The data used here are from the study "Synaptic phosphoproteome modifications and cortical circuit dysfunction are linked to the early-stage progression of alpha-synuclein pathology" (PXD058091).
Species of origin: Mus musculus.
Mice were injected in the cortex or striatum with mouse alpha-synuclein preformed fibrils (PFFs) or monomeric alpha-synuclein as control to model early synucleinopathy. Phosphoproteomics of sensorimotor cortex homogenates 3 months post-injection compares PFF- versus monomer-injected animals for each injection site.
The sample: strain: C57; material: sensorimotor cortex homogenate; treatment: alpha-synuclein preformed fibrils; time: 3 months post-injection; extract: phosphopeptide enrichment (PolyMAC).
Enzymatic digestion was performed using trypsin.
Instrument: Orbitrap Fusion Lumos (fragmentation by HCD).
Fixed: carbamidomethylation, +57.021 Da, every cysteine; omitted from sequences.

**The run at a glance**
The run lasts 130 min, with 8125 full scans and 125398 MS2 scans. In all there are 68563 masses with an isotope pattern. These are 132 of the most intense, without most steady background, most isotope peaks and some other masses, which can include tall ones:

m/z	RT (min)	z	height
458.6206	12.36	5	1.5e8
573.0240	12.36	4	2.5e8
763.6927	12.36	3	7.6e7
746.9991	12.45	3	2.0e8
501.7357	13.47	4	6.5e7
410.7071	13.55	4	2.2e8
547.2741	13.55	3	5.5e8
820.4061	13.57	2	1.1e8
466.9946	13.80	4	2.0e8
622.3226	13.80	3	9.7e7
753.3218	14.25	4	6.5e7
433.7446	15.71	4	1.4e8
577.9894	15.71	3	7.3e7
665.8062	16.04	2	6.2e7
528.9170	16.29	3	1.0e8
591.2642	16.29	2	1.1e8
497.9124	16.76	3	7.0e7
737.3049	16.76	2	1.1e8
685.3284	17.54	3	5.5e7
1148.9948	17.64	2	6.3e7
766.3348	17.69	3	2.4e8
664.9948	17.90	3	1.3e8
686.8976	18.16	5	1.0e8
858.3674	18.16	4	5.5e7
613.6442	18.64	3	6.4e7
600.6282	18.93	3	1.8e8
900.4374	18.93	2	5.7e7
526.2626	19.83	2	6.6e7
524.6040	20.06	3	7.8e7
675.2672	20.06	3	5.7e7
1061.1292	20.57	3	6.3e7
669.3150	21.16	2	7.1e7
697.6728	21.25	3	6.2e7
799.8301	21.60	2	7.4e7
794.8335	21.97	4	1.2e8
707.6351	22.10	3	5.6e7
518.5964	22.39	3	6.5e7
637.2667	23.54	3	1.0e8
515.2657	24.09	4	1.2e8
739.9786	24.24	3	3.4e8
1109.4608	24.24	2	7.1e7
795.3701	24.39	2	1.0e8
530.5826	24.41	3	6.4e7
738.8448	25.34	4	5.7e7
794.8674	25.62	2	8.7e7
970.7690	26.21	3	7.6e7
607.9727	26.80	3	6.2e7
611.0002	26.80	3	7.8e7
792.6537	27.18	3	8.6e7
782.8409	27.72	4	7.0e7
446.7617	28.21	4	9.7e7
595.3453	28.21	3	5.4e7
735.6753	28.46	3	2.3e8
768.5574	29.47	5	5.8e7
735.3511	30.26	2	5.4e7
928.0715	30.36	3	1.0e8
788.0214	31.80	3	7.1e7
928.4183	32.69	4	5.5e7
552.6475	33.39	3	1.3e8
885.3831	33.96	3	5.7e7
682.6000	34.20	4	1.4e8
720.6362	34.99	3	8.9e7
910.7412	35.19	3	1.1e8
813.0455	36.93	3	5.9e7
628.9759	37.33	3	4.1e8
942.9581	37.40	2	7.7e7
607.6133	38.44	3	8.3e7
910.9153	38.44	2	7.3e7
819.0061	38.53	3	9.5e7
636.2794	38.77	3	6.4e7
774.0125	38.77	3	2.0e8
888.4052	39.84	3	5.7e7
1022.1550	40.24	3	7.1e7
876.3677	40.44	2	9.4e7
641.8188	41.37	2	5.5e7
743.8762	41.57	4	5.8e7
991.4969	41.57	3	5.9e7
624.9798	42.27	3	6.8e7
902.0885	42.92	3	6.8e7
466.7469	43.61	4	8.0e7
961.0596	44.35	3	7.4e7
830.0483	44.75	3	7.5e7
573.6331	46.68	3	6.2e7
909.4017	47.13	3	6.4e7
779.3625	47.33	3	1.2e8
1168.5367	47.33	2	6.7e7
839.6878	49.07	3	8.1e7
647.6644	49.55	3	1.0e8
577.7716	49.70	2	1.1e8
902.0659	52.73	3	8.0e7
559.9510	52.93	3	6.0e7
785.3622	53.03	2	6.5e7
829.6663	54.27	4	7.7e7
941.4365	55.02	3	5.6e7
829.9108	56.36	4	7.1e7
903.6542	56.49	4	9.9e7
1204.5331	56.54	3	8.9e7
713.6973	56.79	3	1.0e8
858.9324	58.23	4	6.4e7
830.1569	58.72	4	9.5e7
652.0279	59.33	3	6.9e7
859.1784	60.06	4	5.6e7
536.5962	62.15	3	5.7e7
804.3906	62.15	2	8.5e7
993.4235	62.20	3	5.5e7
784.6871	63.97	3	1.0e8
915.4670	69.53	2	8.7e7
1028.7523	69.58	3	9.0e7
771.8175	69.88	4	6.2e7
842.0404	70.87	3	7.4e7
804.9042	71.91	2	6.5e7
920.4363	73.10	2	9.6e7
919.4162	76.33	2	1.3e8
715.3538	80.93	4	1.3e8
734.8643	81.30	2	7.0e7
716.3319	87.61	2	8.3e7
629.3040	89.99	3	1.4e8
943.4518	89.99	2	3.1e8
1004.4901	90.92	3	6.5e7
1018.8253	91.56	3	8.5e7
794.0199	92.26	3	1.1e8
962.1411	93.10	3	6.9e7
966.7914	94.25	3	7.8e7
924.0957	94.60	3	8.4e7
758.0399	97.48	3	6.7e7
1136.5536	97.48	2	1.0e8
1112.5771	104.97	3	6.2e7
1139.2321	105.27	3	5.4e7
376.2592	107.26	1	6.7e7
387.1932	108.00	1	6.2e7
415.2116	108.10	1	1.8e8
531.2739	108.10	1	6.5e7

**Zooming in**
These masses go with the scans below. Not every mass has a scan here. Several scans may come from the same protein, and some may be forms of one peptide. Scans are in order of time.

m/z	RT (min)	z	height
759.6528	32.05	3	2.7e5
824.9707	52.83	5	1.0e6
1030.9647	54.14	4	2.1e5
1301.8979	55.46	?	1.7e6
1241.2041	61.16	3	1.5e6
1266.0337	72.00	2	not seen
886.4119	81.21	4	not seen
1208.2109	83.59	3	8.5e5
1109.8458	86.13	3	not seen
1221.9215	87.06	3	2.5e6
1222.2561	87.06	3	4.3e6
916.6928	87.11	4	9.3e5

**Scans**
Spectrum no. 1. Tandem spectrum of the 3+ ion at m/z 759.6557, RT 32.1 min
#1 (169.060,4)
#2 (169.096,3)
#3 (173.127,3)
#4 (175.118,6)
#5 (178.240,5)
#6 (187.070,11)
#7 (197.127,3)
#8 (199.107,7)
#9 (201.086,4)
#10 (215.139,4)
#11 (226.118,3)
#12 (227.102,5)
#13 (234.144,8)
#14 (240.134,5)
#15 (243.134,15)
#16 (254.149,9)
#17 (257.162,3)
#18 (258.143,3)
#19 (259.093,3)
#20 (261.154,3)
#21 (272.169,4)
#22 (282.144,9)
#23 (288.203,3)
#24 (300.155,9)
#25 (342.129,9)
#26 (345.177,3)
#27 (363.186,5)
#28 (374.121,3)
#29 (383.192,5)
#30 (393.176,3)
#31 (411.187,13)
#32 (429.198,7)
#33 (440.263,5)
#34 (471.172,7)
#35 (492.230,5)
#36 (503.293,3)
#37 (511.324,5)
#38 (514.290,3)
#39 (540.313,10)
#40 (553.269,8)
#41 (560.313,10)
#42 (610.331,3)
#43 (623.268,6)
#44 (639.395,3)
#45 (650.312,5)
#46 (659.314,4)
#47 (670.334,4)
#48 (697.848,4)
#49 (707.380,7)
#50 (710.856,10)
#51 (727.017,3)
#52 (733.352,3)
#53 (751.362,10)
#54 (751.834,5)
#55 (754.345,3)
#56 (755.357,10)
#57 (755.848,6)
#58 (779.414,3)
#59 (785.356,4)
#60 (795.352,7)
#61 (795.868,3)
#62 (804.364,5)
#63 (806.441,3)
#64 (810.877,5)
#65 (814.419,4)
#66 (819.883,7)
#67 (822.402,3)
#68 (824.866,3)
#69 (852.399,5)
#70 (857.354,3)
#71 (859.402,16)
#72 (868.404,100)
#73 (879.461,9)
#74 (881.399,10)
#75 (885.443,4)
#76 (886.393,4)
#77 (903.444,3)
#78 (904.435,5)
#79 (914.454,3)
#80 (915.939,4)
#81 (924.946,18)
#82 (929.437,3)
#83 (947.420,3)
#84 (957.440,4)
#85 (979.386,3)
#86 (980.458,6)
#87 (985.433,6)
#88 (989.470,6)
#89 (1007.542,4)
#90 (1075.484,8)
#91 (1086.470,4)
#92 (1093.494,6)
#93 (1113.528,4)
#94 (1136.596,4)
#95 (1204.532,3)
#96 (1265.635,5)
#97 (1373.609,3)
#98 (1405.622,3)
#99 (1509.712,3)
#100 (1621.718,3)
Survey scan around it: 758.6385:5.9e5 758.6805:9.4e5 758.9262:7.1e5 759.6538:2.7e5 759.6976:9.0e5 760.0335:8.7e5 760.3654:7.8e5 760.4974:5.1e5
Likeliest peptide: QREQQDTAESS[Phospho]DDFGSQLR, 0.50; else QREQQDTAES[Phospho]SDDFGSQLR, 0.45
Protein: Protein bassoon (Bsn, O88737)
Identified fragments for the leading candidate: 175.118: y1, 288.203: y2, 503.293: y4, 560.313: y5, 707.380: y6, 822.402: y7, 670.334: b5, 785.356: b6, 393.176: b6²⁺, 886.393: b7, 957.440: b8, 1086.470: b9, 1093.494: y10-H3PO4, 868.404: b7-H2O, 929.437: a8

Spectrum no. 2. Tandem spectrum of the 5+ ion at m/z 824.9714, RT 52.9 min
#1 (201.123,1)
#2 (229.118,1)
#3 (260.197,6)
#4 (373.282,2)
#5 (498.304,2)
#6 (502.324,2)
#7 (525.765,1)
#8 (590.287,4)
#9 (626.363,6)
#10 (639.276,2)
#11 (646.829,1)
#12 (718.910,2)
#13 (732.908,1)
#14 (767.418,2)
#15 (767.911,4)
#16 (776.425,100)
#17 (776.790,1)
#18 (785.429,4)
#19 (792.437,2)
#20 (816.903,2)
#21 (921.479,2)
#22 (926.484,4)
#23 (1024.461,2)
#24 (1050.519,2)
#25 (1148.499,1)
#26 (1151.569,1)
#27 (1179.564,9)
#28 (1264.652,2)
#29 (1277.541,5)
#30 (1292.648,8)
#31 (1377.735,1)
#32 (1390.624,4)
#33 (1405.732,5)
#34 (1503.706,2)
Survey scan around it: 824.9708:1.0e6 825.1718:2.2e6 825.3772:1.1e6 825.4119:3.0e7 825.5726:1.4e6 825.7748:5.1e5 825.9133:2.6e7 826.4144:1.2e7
Likeliest peptide: unknown

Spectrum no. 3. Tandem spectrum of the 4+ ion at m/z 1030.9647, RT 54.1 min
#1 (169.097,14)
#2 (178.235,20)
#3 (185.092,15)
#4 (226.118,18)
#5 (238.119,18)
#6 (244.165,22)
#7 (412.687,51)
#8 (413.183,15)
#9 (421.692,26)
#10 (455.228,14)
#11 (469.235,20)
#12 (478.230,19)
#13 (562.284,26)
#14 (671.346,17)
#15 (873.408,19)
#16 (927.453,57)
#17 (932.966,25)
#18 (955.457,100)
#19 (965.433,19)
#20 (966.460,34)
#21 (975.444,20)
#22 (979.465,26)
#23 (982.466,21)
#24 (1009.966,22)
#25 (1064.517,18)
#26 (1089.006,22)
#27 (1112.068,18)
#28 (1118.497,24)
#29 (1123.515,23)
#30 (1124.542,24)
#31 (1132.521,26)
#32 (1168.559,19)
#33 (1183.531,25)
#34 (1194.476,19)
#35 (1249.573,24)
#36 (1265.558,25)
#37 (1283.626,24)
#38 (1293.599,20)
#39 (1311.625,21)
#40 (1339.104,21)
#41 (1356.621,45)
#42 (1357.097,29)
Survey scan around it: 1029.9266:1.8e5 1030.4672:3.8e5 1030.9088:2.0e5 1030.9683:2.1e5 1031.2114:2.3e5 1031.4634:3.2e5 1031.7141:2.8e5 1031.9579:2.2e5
Likeliest peptide: SRGEHSSTLPASTPSYTSGTS[Phospho]PTSLSSLEEDSDSSPSRR, 0.20; else SRGEHSSTLPASTPSYTSGTSPTSLSSLEEDSDSS[Phospho]PSRR, 0.20; else SRGEHSSTLPASTPSYTSGTSPTSLSSLEEDSDSSPS[Phospho]RR, 0.05
Protein: Protein bassoon (Bsn, O88737), if the peptide is right
Identified fragments for the leading candidate: 975.444: y18²⁺, 1357.097: y25²⁺, 421.692: b8²⁺, 955.457: b9, 478.230: b9²⁺, 562.284: b11²⁺, 1311.625: b13, 671.346: y6-H2O, 873.408: y8-H2O, 966.460: y18-H2O²⁺, 1009.966: y19-H3PO4²⁺, 1089.006: y21-H3PO4²⁺, 1132.521: y22-H3PO4²⁺, 1356.621: y26-H3PO4²⁺, 413.183: b4-NH3, 412.687: b8-H2O²⁺, 469.235: b9-H2O²⁺, 1293.599: b13-H2O, 1283.626: a13, 169.097: internal-PA, 185.092: internal-PS

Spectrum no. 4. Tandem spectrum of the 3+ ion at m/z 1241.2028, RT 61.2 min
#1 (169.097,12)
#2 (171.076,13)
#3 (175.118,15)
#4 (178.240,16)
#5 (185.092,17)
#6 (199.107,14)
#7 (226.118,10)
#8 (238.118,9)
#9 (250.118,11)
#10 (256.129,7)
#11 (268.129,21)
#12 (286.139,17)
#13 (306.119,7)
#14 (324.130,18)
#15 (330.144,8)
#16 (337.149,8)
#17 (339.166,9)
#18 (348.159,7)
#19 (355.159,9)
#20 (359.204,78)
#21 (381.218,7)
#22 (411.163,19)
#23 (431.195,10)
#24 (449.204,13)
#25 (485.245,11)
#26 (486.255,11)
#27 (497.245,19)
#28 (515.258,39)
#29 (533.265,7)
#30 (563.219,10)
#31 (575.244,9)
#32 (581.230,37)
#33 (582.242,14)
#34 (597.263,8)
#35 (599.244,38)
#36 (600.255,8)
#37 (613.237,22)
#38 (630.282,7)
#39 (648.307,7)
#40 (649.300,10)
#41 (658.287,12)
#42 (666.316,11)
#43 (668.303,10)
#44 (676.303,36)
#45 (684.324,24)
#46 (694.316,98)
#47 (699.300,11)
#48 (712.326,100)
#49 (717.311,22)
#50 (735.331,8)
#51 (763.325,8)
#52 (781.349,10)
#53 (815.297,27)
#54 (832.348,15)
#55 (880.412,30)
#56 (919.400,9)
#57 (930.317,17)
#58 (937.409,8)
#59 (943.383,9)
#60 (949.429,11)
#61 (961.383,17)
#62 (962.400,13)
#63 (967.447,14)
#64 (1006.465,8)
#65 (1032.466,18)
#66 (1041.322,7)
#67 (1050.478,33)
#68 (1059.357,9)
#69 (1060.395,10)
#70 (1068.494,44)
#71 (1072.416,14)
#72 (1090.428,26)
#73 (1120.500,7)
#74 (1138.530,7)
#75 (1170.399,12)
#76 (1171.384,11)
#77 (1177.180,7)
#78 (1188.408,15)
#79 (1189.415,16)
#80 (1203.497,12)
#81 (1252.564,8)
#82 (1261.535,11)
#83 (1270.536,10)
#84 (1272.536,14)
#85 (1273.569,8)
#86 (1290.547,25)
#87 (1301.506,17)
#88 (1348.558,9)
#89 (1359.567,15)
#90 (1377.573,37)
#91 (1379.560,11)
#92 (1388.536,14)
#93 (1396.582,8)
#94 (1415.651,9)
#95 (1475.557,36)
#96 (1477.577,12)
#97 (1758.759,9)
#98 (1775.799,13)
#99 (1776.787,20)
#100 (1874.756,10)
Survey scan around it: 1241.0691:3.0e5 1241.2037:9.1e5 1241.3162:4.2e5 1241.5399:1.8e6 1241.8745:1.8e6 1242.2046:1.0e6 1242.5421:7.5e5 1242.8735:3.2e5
Likeliest peptide: GEHSSTLPASTPSYTSGTSPTSLSSLEEDSDSS[Phospho]PSR, 0.85; else GEHSSTLPASTPSYTSGTSPTSLSSLEEDSDS[Phospho]SPSR, 0.15
Protein: Protein bassoon (Bsn, O88737)
Identified fragments for the leading candidate: 175.118: y1, 359.204: y3, 613.237: y5, 815.297: y7, 930.317: y8, 1059.357: y9, 1188.408: y10, 1301.506: y11, 1388.536: y12, 1475.557: y13, 324.130: b3, 411.163: b4, 599.244: b6, 712.326: b7, 880.412: b9, 967.447: b10, 1068.494: b11, 1252.564: b13, 1415.651: b14, 515.258: y5-H3PO4, 630.282: y6-H3PO4, 717.311: y7-H3PO4, 832.348: y8-H3PO4, 961.383: y9-H3PO4, 1090.428: y10-H3PO4, 1170.399: y10-H2O, 1171.384: y10-NH3, 1203.497: y11-H3PO4, 1290.547: y12-H3PO4, 1377.573: y13-H3PO4, 1775.799: y17-H3PO4, 1270.536: y24-NH3²⁺, 306.119: b3-H2O, 581.230: b6-H2O, 694.316: b7-H2O, 949.429: b10-H2O, 1050.478: b11-H2O, 169.097: internal-PA, 185.092: internal-PS, 199.107: internal-TP, 238.118: internal-PAS-H2O, 256.129: internal-PAS, 268.129: internal-STP-H2O, 286.139: internal-STP, 330.144: internal-PSY-H2O, 348.159: internal-PSY, 449.204: internal-TPSY, 486.255: internal-PTSLS, 1189.415: y10+i, 1776.787: y17-H3PO4+i

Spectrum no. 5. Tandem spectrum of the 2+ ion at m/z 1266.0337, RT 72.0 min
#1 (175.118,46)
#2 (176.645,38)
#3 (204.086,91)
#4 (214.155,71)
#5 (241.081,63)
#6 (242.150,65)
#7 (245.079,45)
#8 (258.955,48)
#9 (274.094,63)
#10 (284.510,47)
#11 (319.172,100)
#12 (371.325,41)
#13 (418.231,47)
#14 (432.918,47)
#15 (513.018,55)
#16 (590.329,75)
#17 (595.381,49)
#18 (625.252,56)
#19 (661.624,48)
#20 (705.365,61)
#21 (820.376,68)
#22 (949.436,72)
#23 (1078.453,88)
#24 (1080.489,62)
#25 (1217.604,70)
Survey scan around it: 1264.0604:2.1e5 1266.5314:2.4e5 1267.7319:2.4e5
Likeliest peptide: QILEMS[Phospho]AEEDNLEEDDTAVSGR, 0.90
Protein: Protein bassoon (Bsn, O88737)
Identified fragments: 175.118: y1, 319.172: y3, 590.329: y6, 705.365: y7, 820.376: y8, 949.436: y9, 1078.453: y10, 242.150: b2, 214.155: a2

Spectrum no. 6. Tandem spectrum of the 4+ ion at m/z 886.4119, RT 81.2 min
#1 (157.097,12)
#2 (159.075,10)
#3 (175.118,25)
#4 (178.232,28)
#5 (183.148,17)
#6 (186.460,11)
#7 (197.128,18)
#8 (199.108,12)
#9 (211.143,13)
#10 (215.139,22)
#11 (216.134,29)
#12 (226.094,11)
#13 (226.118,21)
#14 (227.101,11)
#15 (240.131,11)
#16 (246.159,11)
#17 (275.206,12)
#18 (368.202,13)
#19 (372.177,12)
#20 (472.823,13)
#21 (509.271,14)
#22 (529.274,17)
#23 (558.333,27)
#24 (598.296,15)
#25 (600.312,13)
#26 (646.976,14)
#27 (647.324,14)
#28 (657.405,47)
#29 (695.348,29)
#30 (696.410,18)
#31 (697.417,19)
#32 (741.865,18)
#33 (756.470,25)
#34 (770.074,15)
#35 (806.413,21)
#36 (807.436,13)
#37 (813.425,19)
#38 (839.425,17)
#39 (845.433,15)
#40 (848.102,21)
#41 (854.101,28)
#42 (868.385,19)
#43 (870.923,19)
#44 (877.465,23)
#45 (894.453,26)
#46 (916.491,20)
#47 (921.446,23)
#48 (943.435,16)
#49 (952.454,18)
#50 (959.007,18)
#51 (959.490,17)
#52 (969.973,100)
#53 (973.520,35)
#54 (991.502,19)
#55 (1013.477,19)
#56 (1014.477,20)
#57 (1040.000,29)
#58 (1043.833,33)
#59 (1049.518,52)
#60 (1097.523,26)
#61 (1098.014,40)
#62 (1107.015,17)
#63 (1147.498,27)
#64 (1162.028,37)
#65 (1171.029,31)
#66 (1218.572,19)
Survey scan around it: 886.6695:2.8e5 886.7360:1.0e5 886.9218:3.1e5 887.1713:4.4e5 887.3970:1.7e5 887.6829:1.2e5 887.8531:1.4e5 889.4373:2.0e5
Likeliest peptide: SKTPPSNLSPIEDAS[Phospho]PTEELRQAAEMEELHR, 0.50; else SKT[Phospho]PPSNLSPIEDASPTEELRQAAEMEELHR, 0.20; else SKTPPSNLS[Phospho]PIEDASPTEELRQAAEMEELHR, 0.10; else SKTPPS[Phospho]NLSPIEDASPTEELRQAAEMEELHR, 0.05
Protein: Protein bassoon (Bsn, O88737)
Identified fragments for the leading candidate: 175.118: y1, 943.435: y7, 1014.477: y8, 741.865: y12²⁺, 806.413: y13²⁺, 870.923: y14²⁺, 921.446: y15²⁺, 969.973: y16²⁺, 646.976: y16³⁺, 216.134: b2, 1040.000: y18-H3PO4²⁺, 1097.523: y19-H3PO4²⁺, 1162.028: y20-H3PO4²⁺, 1218.572: y21-H3PO4²⁺, 199.108: b2-NH3, 695.348: b7-NH3, 807.436: b8-H2O, 894.453: b9-H2O, 991.502: b10-H2O, 372.177: internal-EEL, 509.271: internal-PPSNL

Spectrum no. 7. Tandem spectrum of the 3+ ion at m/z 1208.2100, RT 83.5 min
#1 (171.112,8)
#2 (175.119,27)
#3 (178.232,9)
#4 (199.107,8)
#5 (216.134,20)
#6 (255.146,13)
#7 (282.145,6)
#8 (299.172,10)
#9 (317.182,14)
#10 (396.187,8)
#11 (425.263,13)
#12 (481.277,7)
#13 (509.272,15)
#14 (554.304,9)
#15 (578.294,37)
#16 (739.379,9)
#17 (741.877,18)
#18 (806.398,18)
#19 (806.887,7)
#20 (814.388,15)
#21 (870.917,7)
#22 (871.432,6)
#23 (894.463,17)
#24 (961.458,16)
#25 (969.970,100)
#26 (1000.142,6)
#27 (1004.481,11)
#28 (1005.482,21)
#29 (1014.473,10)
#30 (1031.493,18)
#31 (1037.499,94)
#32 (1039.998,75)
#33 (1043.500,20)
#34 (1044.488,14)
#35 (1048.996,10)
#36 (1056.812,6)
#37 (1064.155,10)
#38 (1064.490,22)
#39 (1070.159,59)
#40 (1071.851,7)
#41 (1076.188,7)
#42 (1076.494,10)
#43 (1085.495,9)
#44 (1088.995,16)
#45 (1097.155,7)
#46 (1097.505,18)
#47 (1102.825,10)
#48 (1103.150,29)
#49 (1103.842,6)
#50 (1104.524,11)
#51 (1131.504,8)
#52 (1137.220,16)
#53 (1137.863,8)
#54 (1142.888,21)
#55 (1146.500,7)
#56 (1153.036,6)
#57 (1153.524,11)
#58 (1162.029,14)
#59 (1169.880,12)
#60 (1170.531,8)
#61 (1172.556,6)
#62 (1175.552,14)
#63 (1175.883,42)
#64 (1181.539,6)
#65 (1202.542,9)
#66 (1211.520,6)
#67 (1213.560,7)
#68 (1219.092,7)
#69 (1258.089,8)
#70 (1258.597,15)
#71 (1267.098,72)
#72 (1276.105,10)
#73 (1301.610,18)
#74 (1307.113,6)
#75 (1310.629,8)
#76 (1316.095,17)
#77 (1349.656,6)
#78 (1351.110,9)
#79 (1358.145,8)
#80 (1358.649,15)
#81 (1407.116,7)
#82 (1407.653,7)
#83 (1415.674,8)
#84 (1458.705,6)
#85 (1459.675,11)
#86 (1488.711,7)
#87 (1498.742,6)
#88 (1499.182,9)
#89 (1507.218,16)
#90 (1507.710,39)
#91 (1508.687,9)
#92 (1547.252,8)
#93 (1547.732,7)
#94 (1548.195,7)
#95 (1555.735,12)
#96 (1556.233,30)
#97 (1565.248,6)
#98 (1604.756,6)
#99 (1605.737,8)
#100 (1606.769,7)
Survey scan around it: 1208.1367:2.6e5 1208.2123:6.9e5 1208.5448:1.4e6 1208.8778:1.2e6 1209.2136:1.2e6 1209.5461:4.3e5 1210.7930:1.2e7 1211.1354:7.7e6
Likeliest peptide: SKTPPSNLS[Phospho]PIEDAS[Phospho]PTEELRQAAEMEELHR, 0.50; else SKTPPS[Phospho]NLSPIEDAS[Phospho]PTEELRQAAEMEELHR, 0.45
Protein: Protein bassoon (Bsn, O88737)
Identified fragments for the leading candidate: 175.119: y1, 425.263: y3, 554.304: y4, 814.388: y6, 1014.473: y8, 1085.495: y9, 1213.560: y10, 741.877: y12²⁺, 806.398: y13²⁺, 870.917: y14²⁺, 969.970: y16²⁺, 1088.995: y18²⁺, 1146.500: y19²⁺, 1316.095: y22²⁺, 216.134: b2, 317.182: b3, 961.458: y16-NH3²⁺, 1004.481: y17-H3PO4²⁺, 1039.998: y18-H3PO4²⁺, 1097.505: y19-H3PO4²⁺, 1162.029: y20-H3PO4²⁺, 1267.098: y22-H3PO4²⁺, 199.107: b2-NH3, 299.172: b3-H2O, 894.463: b9-H3PO4, 1175.552: precursor-H3PO4³⁺, 1202.542: precursor-NH3³⁺, 282.145: internal-PPS, 396.187: internal-PPSN, 509.272: internal-PPSNL, 1175.883: precursor-H3PO4³⁺+i

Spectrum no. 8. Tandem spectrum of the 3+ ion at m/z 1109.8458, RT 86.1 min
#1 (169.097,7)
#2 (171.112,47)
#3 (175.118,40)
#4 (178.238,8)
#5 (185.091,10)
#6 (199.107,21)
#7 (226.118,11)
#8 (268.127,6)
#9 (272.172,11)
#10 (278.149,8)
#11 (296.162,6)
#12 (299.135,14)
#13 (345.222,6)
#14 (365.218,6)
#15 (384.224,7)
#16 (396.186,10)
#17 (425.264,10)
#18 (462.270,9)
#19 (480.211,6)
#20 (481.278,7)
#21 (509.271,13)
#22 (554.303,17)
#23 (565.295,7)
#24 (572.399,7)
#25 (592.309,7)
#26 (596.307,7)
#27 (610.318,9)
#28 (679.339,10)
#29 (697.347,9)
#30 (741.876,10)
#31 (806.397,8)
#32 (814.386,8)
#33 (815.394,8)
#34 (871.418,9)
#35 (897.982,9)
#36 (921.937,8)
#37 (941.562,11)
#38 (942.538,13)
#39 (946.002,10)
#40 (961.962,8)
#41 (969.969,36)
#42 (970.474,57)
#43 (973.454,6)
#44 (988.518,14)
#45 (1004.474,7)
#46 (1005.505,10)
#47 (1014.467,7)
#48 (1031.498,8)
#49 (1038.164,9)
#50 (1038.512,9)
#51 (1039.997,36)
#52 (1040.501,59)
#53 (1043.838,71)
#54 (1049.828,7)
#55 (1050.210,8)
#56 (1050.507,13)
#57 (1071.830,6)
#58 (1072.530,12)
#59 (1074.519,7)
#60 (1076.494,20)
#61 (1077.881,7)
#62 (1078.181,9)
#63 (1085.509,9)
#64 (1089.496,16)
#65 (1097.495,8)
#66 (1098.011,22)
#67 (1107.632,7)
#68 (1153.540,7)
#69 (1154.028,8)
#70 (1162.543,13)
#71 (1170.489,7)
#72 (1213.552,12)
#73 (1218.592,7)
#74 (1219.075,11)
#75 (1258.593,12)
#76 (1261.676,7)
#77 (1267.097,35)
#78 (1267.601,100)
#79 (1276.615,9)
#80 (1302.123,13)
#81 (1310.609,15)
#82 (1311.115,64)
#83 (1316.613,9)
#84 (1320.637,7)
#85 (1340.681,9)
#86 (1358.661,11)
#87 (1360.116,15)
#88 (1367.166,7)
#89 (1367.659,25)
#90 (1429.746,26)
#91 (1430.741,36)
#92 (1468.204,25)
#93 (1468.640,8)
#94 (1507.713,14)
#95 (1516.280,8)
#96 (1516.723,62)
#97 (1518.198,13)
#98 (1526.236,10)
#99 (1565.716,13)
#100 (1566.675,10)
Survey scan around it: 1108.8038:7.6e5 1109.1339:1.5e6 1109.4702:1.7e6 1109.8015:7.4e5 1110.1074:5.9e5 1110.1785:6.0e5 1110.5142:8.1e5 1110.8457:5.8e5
Likeliest peptide: TPPSNLSPIEDAS[Phospho]PTEELRQAAEMEELHR, 0.99
Protein: Protein bassoon (Bsn, O88737) (or a close relative)
Identified fragments: 175.118: y1, 425.264: y3, 554.303: y4, 814.386: y6, 1014.467: y8, 1085.509: y9, 1213.552: y10, 741.876: y12²⁺, 806.397: y13²⁺, 969.969: y16²⁺, 199.107: b2, 296.162: b3, 610.318: b6, 697.347: b7, 1004.474: y17-H3PO4²⁺, 1039.997: y18-H3PO4²⁺, 1267.097: y22-H3PO4²⁺, 1310.609: y23-H3PO4²⁺, 1367.166: y24-H3PO4²⁺, 278.149: b3-H2O, 480.211: b5-NH3, 592.309: b6-H2O, 679.339: b7-H2O, 1468.640: b14-H2O, 171.112: a2, 299.135: internal-PSN, 396.186: internal-PPSN, 509.271: internal-PPSNL, 596.307: internal-PPSNLS, 815.394: y6+i, 970.474: y16²⁺+i, 1040.501: y18-H3PO4²⁺+i, 1267.601: y22-H3PO4²⁺+i

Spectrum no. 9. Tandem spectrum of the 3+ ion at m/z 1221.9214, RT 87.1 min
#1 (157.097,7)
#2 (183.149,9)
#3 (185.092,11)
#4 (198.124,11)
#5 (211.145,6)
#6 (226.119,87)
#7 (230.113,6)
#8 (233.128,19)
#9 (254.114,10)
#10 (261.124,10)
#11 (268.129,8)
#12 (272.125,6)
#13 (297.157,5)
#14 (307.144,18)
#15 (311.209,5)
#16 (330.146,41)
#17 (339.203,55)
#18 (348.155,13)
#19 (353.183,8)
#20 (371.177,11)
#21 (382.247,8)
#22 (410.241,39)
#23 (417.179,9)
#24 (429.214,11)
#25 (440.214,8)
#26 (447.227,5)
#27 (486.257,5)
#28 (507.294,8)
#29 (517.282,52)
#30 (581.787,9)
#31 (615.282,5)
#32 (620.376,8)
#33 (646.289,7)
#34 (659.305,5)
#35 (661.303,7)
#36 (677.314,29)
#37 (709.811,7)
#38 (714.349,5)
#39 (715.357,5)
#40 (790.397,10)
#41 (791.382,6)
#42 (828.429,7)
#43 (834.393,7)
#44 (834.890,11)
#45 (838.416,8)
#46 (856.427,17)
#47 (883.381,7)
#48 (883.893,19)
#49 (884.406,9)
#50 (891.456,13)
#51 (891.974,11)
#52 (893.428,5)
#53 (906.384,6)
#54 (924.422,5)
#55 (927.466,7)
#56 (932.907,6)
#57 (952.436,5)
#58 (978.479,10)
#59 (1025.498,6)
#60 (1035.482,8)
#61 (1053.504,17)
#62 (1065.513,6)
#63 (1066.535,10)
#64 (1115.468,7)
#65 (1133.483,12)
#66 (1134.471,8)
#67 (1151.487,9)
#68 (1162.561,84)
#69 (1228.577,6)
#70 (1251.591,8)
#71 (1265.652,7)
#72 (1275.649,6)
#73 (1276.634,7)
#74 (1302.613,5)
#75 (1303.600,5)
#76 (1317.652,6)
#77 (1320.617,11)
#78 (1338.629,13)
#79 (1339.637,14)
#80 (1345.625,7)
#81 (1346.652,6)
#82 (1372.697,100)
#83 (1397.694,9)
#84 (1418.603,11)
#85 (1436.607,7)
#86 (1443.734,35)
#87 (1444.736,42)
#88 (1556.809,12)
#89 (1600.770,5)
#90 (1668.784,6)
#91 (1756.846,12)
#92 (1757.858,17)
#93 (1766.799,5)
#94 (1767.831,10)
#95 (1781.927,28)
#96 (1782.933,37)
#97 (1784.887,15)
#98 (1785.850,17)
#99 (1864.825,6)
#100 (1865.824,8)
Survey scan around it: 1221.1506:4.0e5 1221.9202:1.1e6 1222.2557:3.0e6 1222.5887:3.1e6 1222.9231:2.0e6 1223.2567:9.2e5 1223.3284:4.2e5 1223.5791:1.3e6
Likeliest peptide: SPSVS[Phospho]PDRGSTPTSPYSVPQIAPLPSSTLCPICK, 0.90
Protein: Protein bassoon (Bsn, O88737)
Identified fragments: 307.144: y2, 517.282: y4, 677.314: y5, 790.397: y6, 891.456: y7, 978.479: y8, 1065.513: y9, 1162.561: y10, 581.787: y10²⁺, 1275.649: y11, 1372.697: y12, 1443.734: y13, 1556.809: y14, 1781.927: y16, 185.092: b2, 272.125: b3, 906.384: b8, 1151.487: b11, 1436.607: b14, 1251.591: b24²⁺, 254.114: b3-H2O, 353.183: b4-H2O, 440.214: b5-H3PO4, 952.436: b10-H3PO4, 1053.504: b11-H3PO4, 1133.483: b11-H2O, 1338.629: b14-H3PO4, 1418.603: b14-H2O, 709.811: b14-H2O²⁺, 883.381: b17-H2O²⁺, 1864.825: b18-H2O, 1865.824: b18-NH3, 932.907: b18-H2O²⁺, 157.097: a2, 183.149: internal-PL-CO, 198.124: internal-PQ-CO, 211.145: internal-PL, 226.119: internal-PQ, 233.128: internal-PY-CO, 261.124: internal-PY, 330.146: internal-SPY-H2O, 339.203: internal-PQI, 348.155: internal-SPY, 371.177: internal-LCP, 410.241: internal-PQIA, 447.227: internal-PYSV, 486.257: internal-PSSTL, 507.294: internal-PQIAP, 620.376: internal-PQIAPL, 646.289: internal-PSSTLC, 1339.637: b14-H3PO4+i, 1444.736: y13+i, 1782.933: y16+i

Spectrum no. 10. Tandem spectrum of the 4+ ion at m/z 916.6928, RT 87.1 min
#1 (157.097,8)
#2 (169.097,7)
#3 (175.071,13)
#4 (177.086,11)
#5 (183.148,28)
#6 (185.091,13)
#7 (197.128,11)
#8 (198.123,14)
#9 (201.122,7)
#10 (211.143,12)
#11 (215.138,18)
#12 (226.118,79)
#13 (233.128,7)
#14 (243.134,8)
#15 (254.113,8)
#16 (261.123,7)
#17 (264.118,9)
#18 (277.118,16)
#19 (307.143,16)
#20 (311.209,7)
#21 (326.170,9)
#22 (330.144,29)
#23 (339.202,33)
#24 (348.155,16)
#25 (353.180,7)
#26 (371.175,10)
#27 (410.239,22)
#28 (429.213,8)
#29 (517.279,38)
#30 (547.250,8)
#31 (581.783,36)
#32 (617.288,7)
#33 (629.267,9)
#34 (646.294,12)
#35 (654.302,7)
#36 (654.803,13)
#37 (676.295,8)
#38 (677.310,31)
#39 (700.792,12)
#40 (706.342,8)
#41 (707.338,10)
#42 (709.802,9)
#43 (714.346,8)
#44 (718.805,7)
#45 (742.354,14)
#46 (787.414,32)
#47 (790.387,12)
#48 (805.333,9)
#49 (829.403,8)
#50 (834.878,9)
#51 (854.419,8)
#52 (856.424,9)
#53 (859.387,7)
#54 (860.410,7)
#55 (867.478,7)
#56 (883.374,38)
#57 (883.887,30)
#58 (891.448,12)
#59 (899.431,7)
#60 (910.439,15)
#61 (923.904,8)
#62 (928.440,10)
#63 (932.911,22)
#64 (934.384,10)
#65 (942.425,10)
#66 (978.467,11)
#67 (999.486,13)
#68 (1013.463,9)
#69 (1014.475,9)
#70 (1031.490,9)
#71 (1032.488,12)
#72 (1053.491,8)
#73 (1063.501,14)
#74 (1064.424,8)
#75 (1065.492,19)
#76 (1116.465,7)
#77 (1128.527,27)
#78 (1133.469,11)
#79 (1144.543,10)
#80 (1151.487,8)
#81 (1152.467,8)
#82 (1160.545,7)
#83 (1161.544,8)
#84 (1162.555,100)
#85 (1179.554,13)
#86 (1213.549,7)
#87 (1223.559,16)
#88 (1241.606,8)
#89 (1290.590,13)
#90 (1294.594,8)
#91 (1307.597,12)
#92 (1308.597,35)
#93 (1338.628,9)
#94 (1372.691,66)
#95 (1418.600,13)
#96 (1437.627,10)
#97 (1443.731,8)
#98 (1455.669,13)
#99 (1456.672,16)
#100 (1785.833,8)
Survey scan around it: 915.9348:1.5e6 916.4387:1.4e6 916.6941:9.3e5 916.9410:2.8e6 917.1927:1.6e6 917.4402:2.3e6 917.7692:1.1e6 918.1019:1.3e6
The same neutral mass as scan 9, at another charge and at about the same time. Recurring here: scan 9's y6, y7, y8, y9, y10, y10²⁺, y12 and y13.
Likeliest peptide: SPSVS[Phospho]PDRGSTPTSPYSVPQIAPLPSSTLCPICK, 0.50; else SPS[Phospho]VSPDRGSTPTSPYSVPQIAPLPSSTLCPICK, 0.20; else SPSVSPDRGST[Phospho]PTSPYSVPQIAPLPSSTLCPICK, 0.05; else SPSVSPDRGS[Phospho]TPTSPYSVPQIAPLPSSTLCPICK, 0.05
Protein: Protein bassoon (Bsn, O88737)
Identified fragments for the leading candidate: 307.143: y2, 517.279: y4, 677.310: y5, 790.387: y6, 891.448: y7, 978.467: y8, 1065.492: y9, 1162.555: y10, 581.783: y10²⁺, 1372.691: y12, 1443.731: y13, 1160.545: y32³⁺, 185.091: b2, 718.805: b14²⁺, 1144.543: y10-H2O, 254.113: b3-H2O, 353.180: b4-H2O, 1053.491: b11-H3PO4, 1133.469: b11-H2O, 1338.628: b14-H3PO4, 1418.600: b14-H2O, 709.802: b14-H2O²⁺, 883.374: b17-H2O²⁺, 932.911: b18-H2O²⁺, 157.097: a2, 330.144: internal-SPY-H2O, 339.202: internal-PQI, 348.155: internal-SPY, 371.175: internal-LCP, 410.239: internal-PQIA
Probably co-isolated: AYHEQLSVAEITNACFEPANQMVK (3+, m/z 917.44): 629.267: b5, 742.354: b6, 787.414: y7, 999.486: b9, 1128.527: b10, 1223.559: y10, 1241.606: b11, 1294.594: y11

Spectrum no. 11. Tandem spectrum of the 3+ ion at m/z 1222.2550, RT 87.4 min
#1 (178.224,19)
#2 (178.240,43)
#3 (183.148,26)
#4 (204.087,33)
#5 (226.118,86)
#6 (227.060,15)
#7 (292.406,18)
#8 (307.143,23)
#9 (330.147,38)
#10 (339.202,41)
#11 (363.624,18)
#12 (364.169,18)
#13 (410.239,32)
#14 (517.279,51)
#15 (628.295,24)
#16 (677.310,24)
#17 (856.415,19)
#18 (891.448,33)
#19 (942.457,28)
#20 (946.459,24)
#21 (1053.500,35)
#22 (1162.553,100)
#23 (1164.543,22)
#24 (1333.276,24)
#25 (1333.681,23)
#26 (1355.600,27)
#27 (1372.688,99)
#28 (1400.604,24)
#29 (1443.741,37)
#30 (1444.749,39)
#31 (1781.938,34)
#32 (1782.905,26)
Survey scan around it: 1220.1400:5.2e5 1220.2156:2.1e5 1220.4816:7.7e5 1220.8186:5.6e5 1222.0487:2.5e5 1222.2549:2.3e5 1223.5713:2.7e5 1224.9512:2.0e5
Likeliest peptide: S[Phospho]PSVSPDRGSTPTSPYSVPQIAPLPSSTLCPICK isolated at M+1, 0.40; else SPSVS[Phospho]PDRGSTPTSPYSVPQIAPLPSSTLCPICK isolated at M+1, 0.30; else SPS[Phospho]VSPDRGSTPTSPYSVPQIAPLPSSTLCPICK isolated at M+1, 0.05; else SPSVSPDRGST[Phospho]PTSPYSVPQIAPLPSSTLCPICK isolated at M+1, 0.05
Protein: Protein bassoon (Bsn, O88737), if the peptide is right
Identified fragments for the leading candidate: 307.143: y2, 517.279: y4, 677.310: y5, 891.448: y7, 1162.553: y10, 1372.688: y12, 1443.741: y13, 1781.938: y16, 1053.500: b11-H3PO4, 339.202: internal-PQI, 410.239: internal-PQIA, 1444.749: y13+i

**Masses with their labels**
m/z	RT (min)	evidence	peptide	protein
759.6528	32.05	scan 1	QREQQDTAESS[Phospho]DDFGSQLR (site uncertain)	Bsn
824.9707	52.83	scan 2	unlabelled	-
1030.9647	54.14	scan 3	SRGEHSSTLPASTPSYTSGTS[Phospho]PTSLSSLEEDSDSSPSRR (only a guess)	Bsn, if the peptide is right
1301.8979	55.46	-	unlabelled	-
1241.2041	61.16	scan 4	GEHSSTLPASTPSYTSGTSPTSLSSLEEDSDSS[Phospho]PSR (site uncertain)	Bsn
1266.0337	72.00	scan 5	QILEMS[Phospho]AEEDNLEEDDTAVSGR	Bsn
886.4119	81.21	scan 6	SKTPPSNLSPIEDAS[Phospho]PTEELRQAAEMEELHR (site uncertain)	Bsn
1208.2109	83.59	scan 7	SKTPPSNLS[Phospho]PIEDAS[Phospho]PTEELRQAAEMEELHR (site uncertain)	Bsn
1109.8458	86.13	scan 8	TPPSNLSPIEDAS[Phospho]PTEELRQAAEMEELHR	Bsn (or a close relative)
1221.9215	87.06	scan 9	SPSVS[Phospho]PDRGSTPTSPYSVPQIAPLPSSTLCPICK	Bsn
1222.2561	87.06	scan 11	S[Phospho]PSVSPDRGSTPTSPYSVPQIAPLPSSTLCPICK isolated at M+1 (only a guess)	Bsn, if the peptide is right
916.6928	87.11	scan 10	SPSVS[Phospho]PDRGSTPTSPYSVPQIAPLPSSTLCPICK (site uncertain)	Bsn

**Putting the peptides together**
- Scans 1, 4, 5, 6, 7, 8, 9 and 10: 6 peptides of Protein bassoon (Bsn, O88737). These scans cover residues 138-171, 808-826, 860-881, 987-1022 and 1100-1130 of its 3942 residues. 1 of the peptides could also come from a close relative. Scans 3 and 11 may belong here too.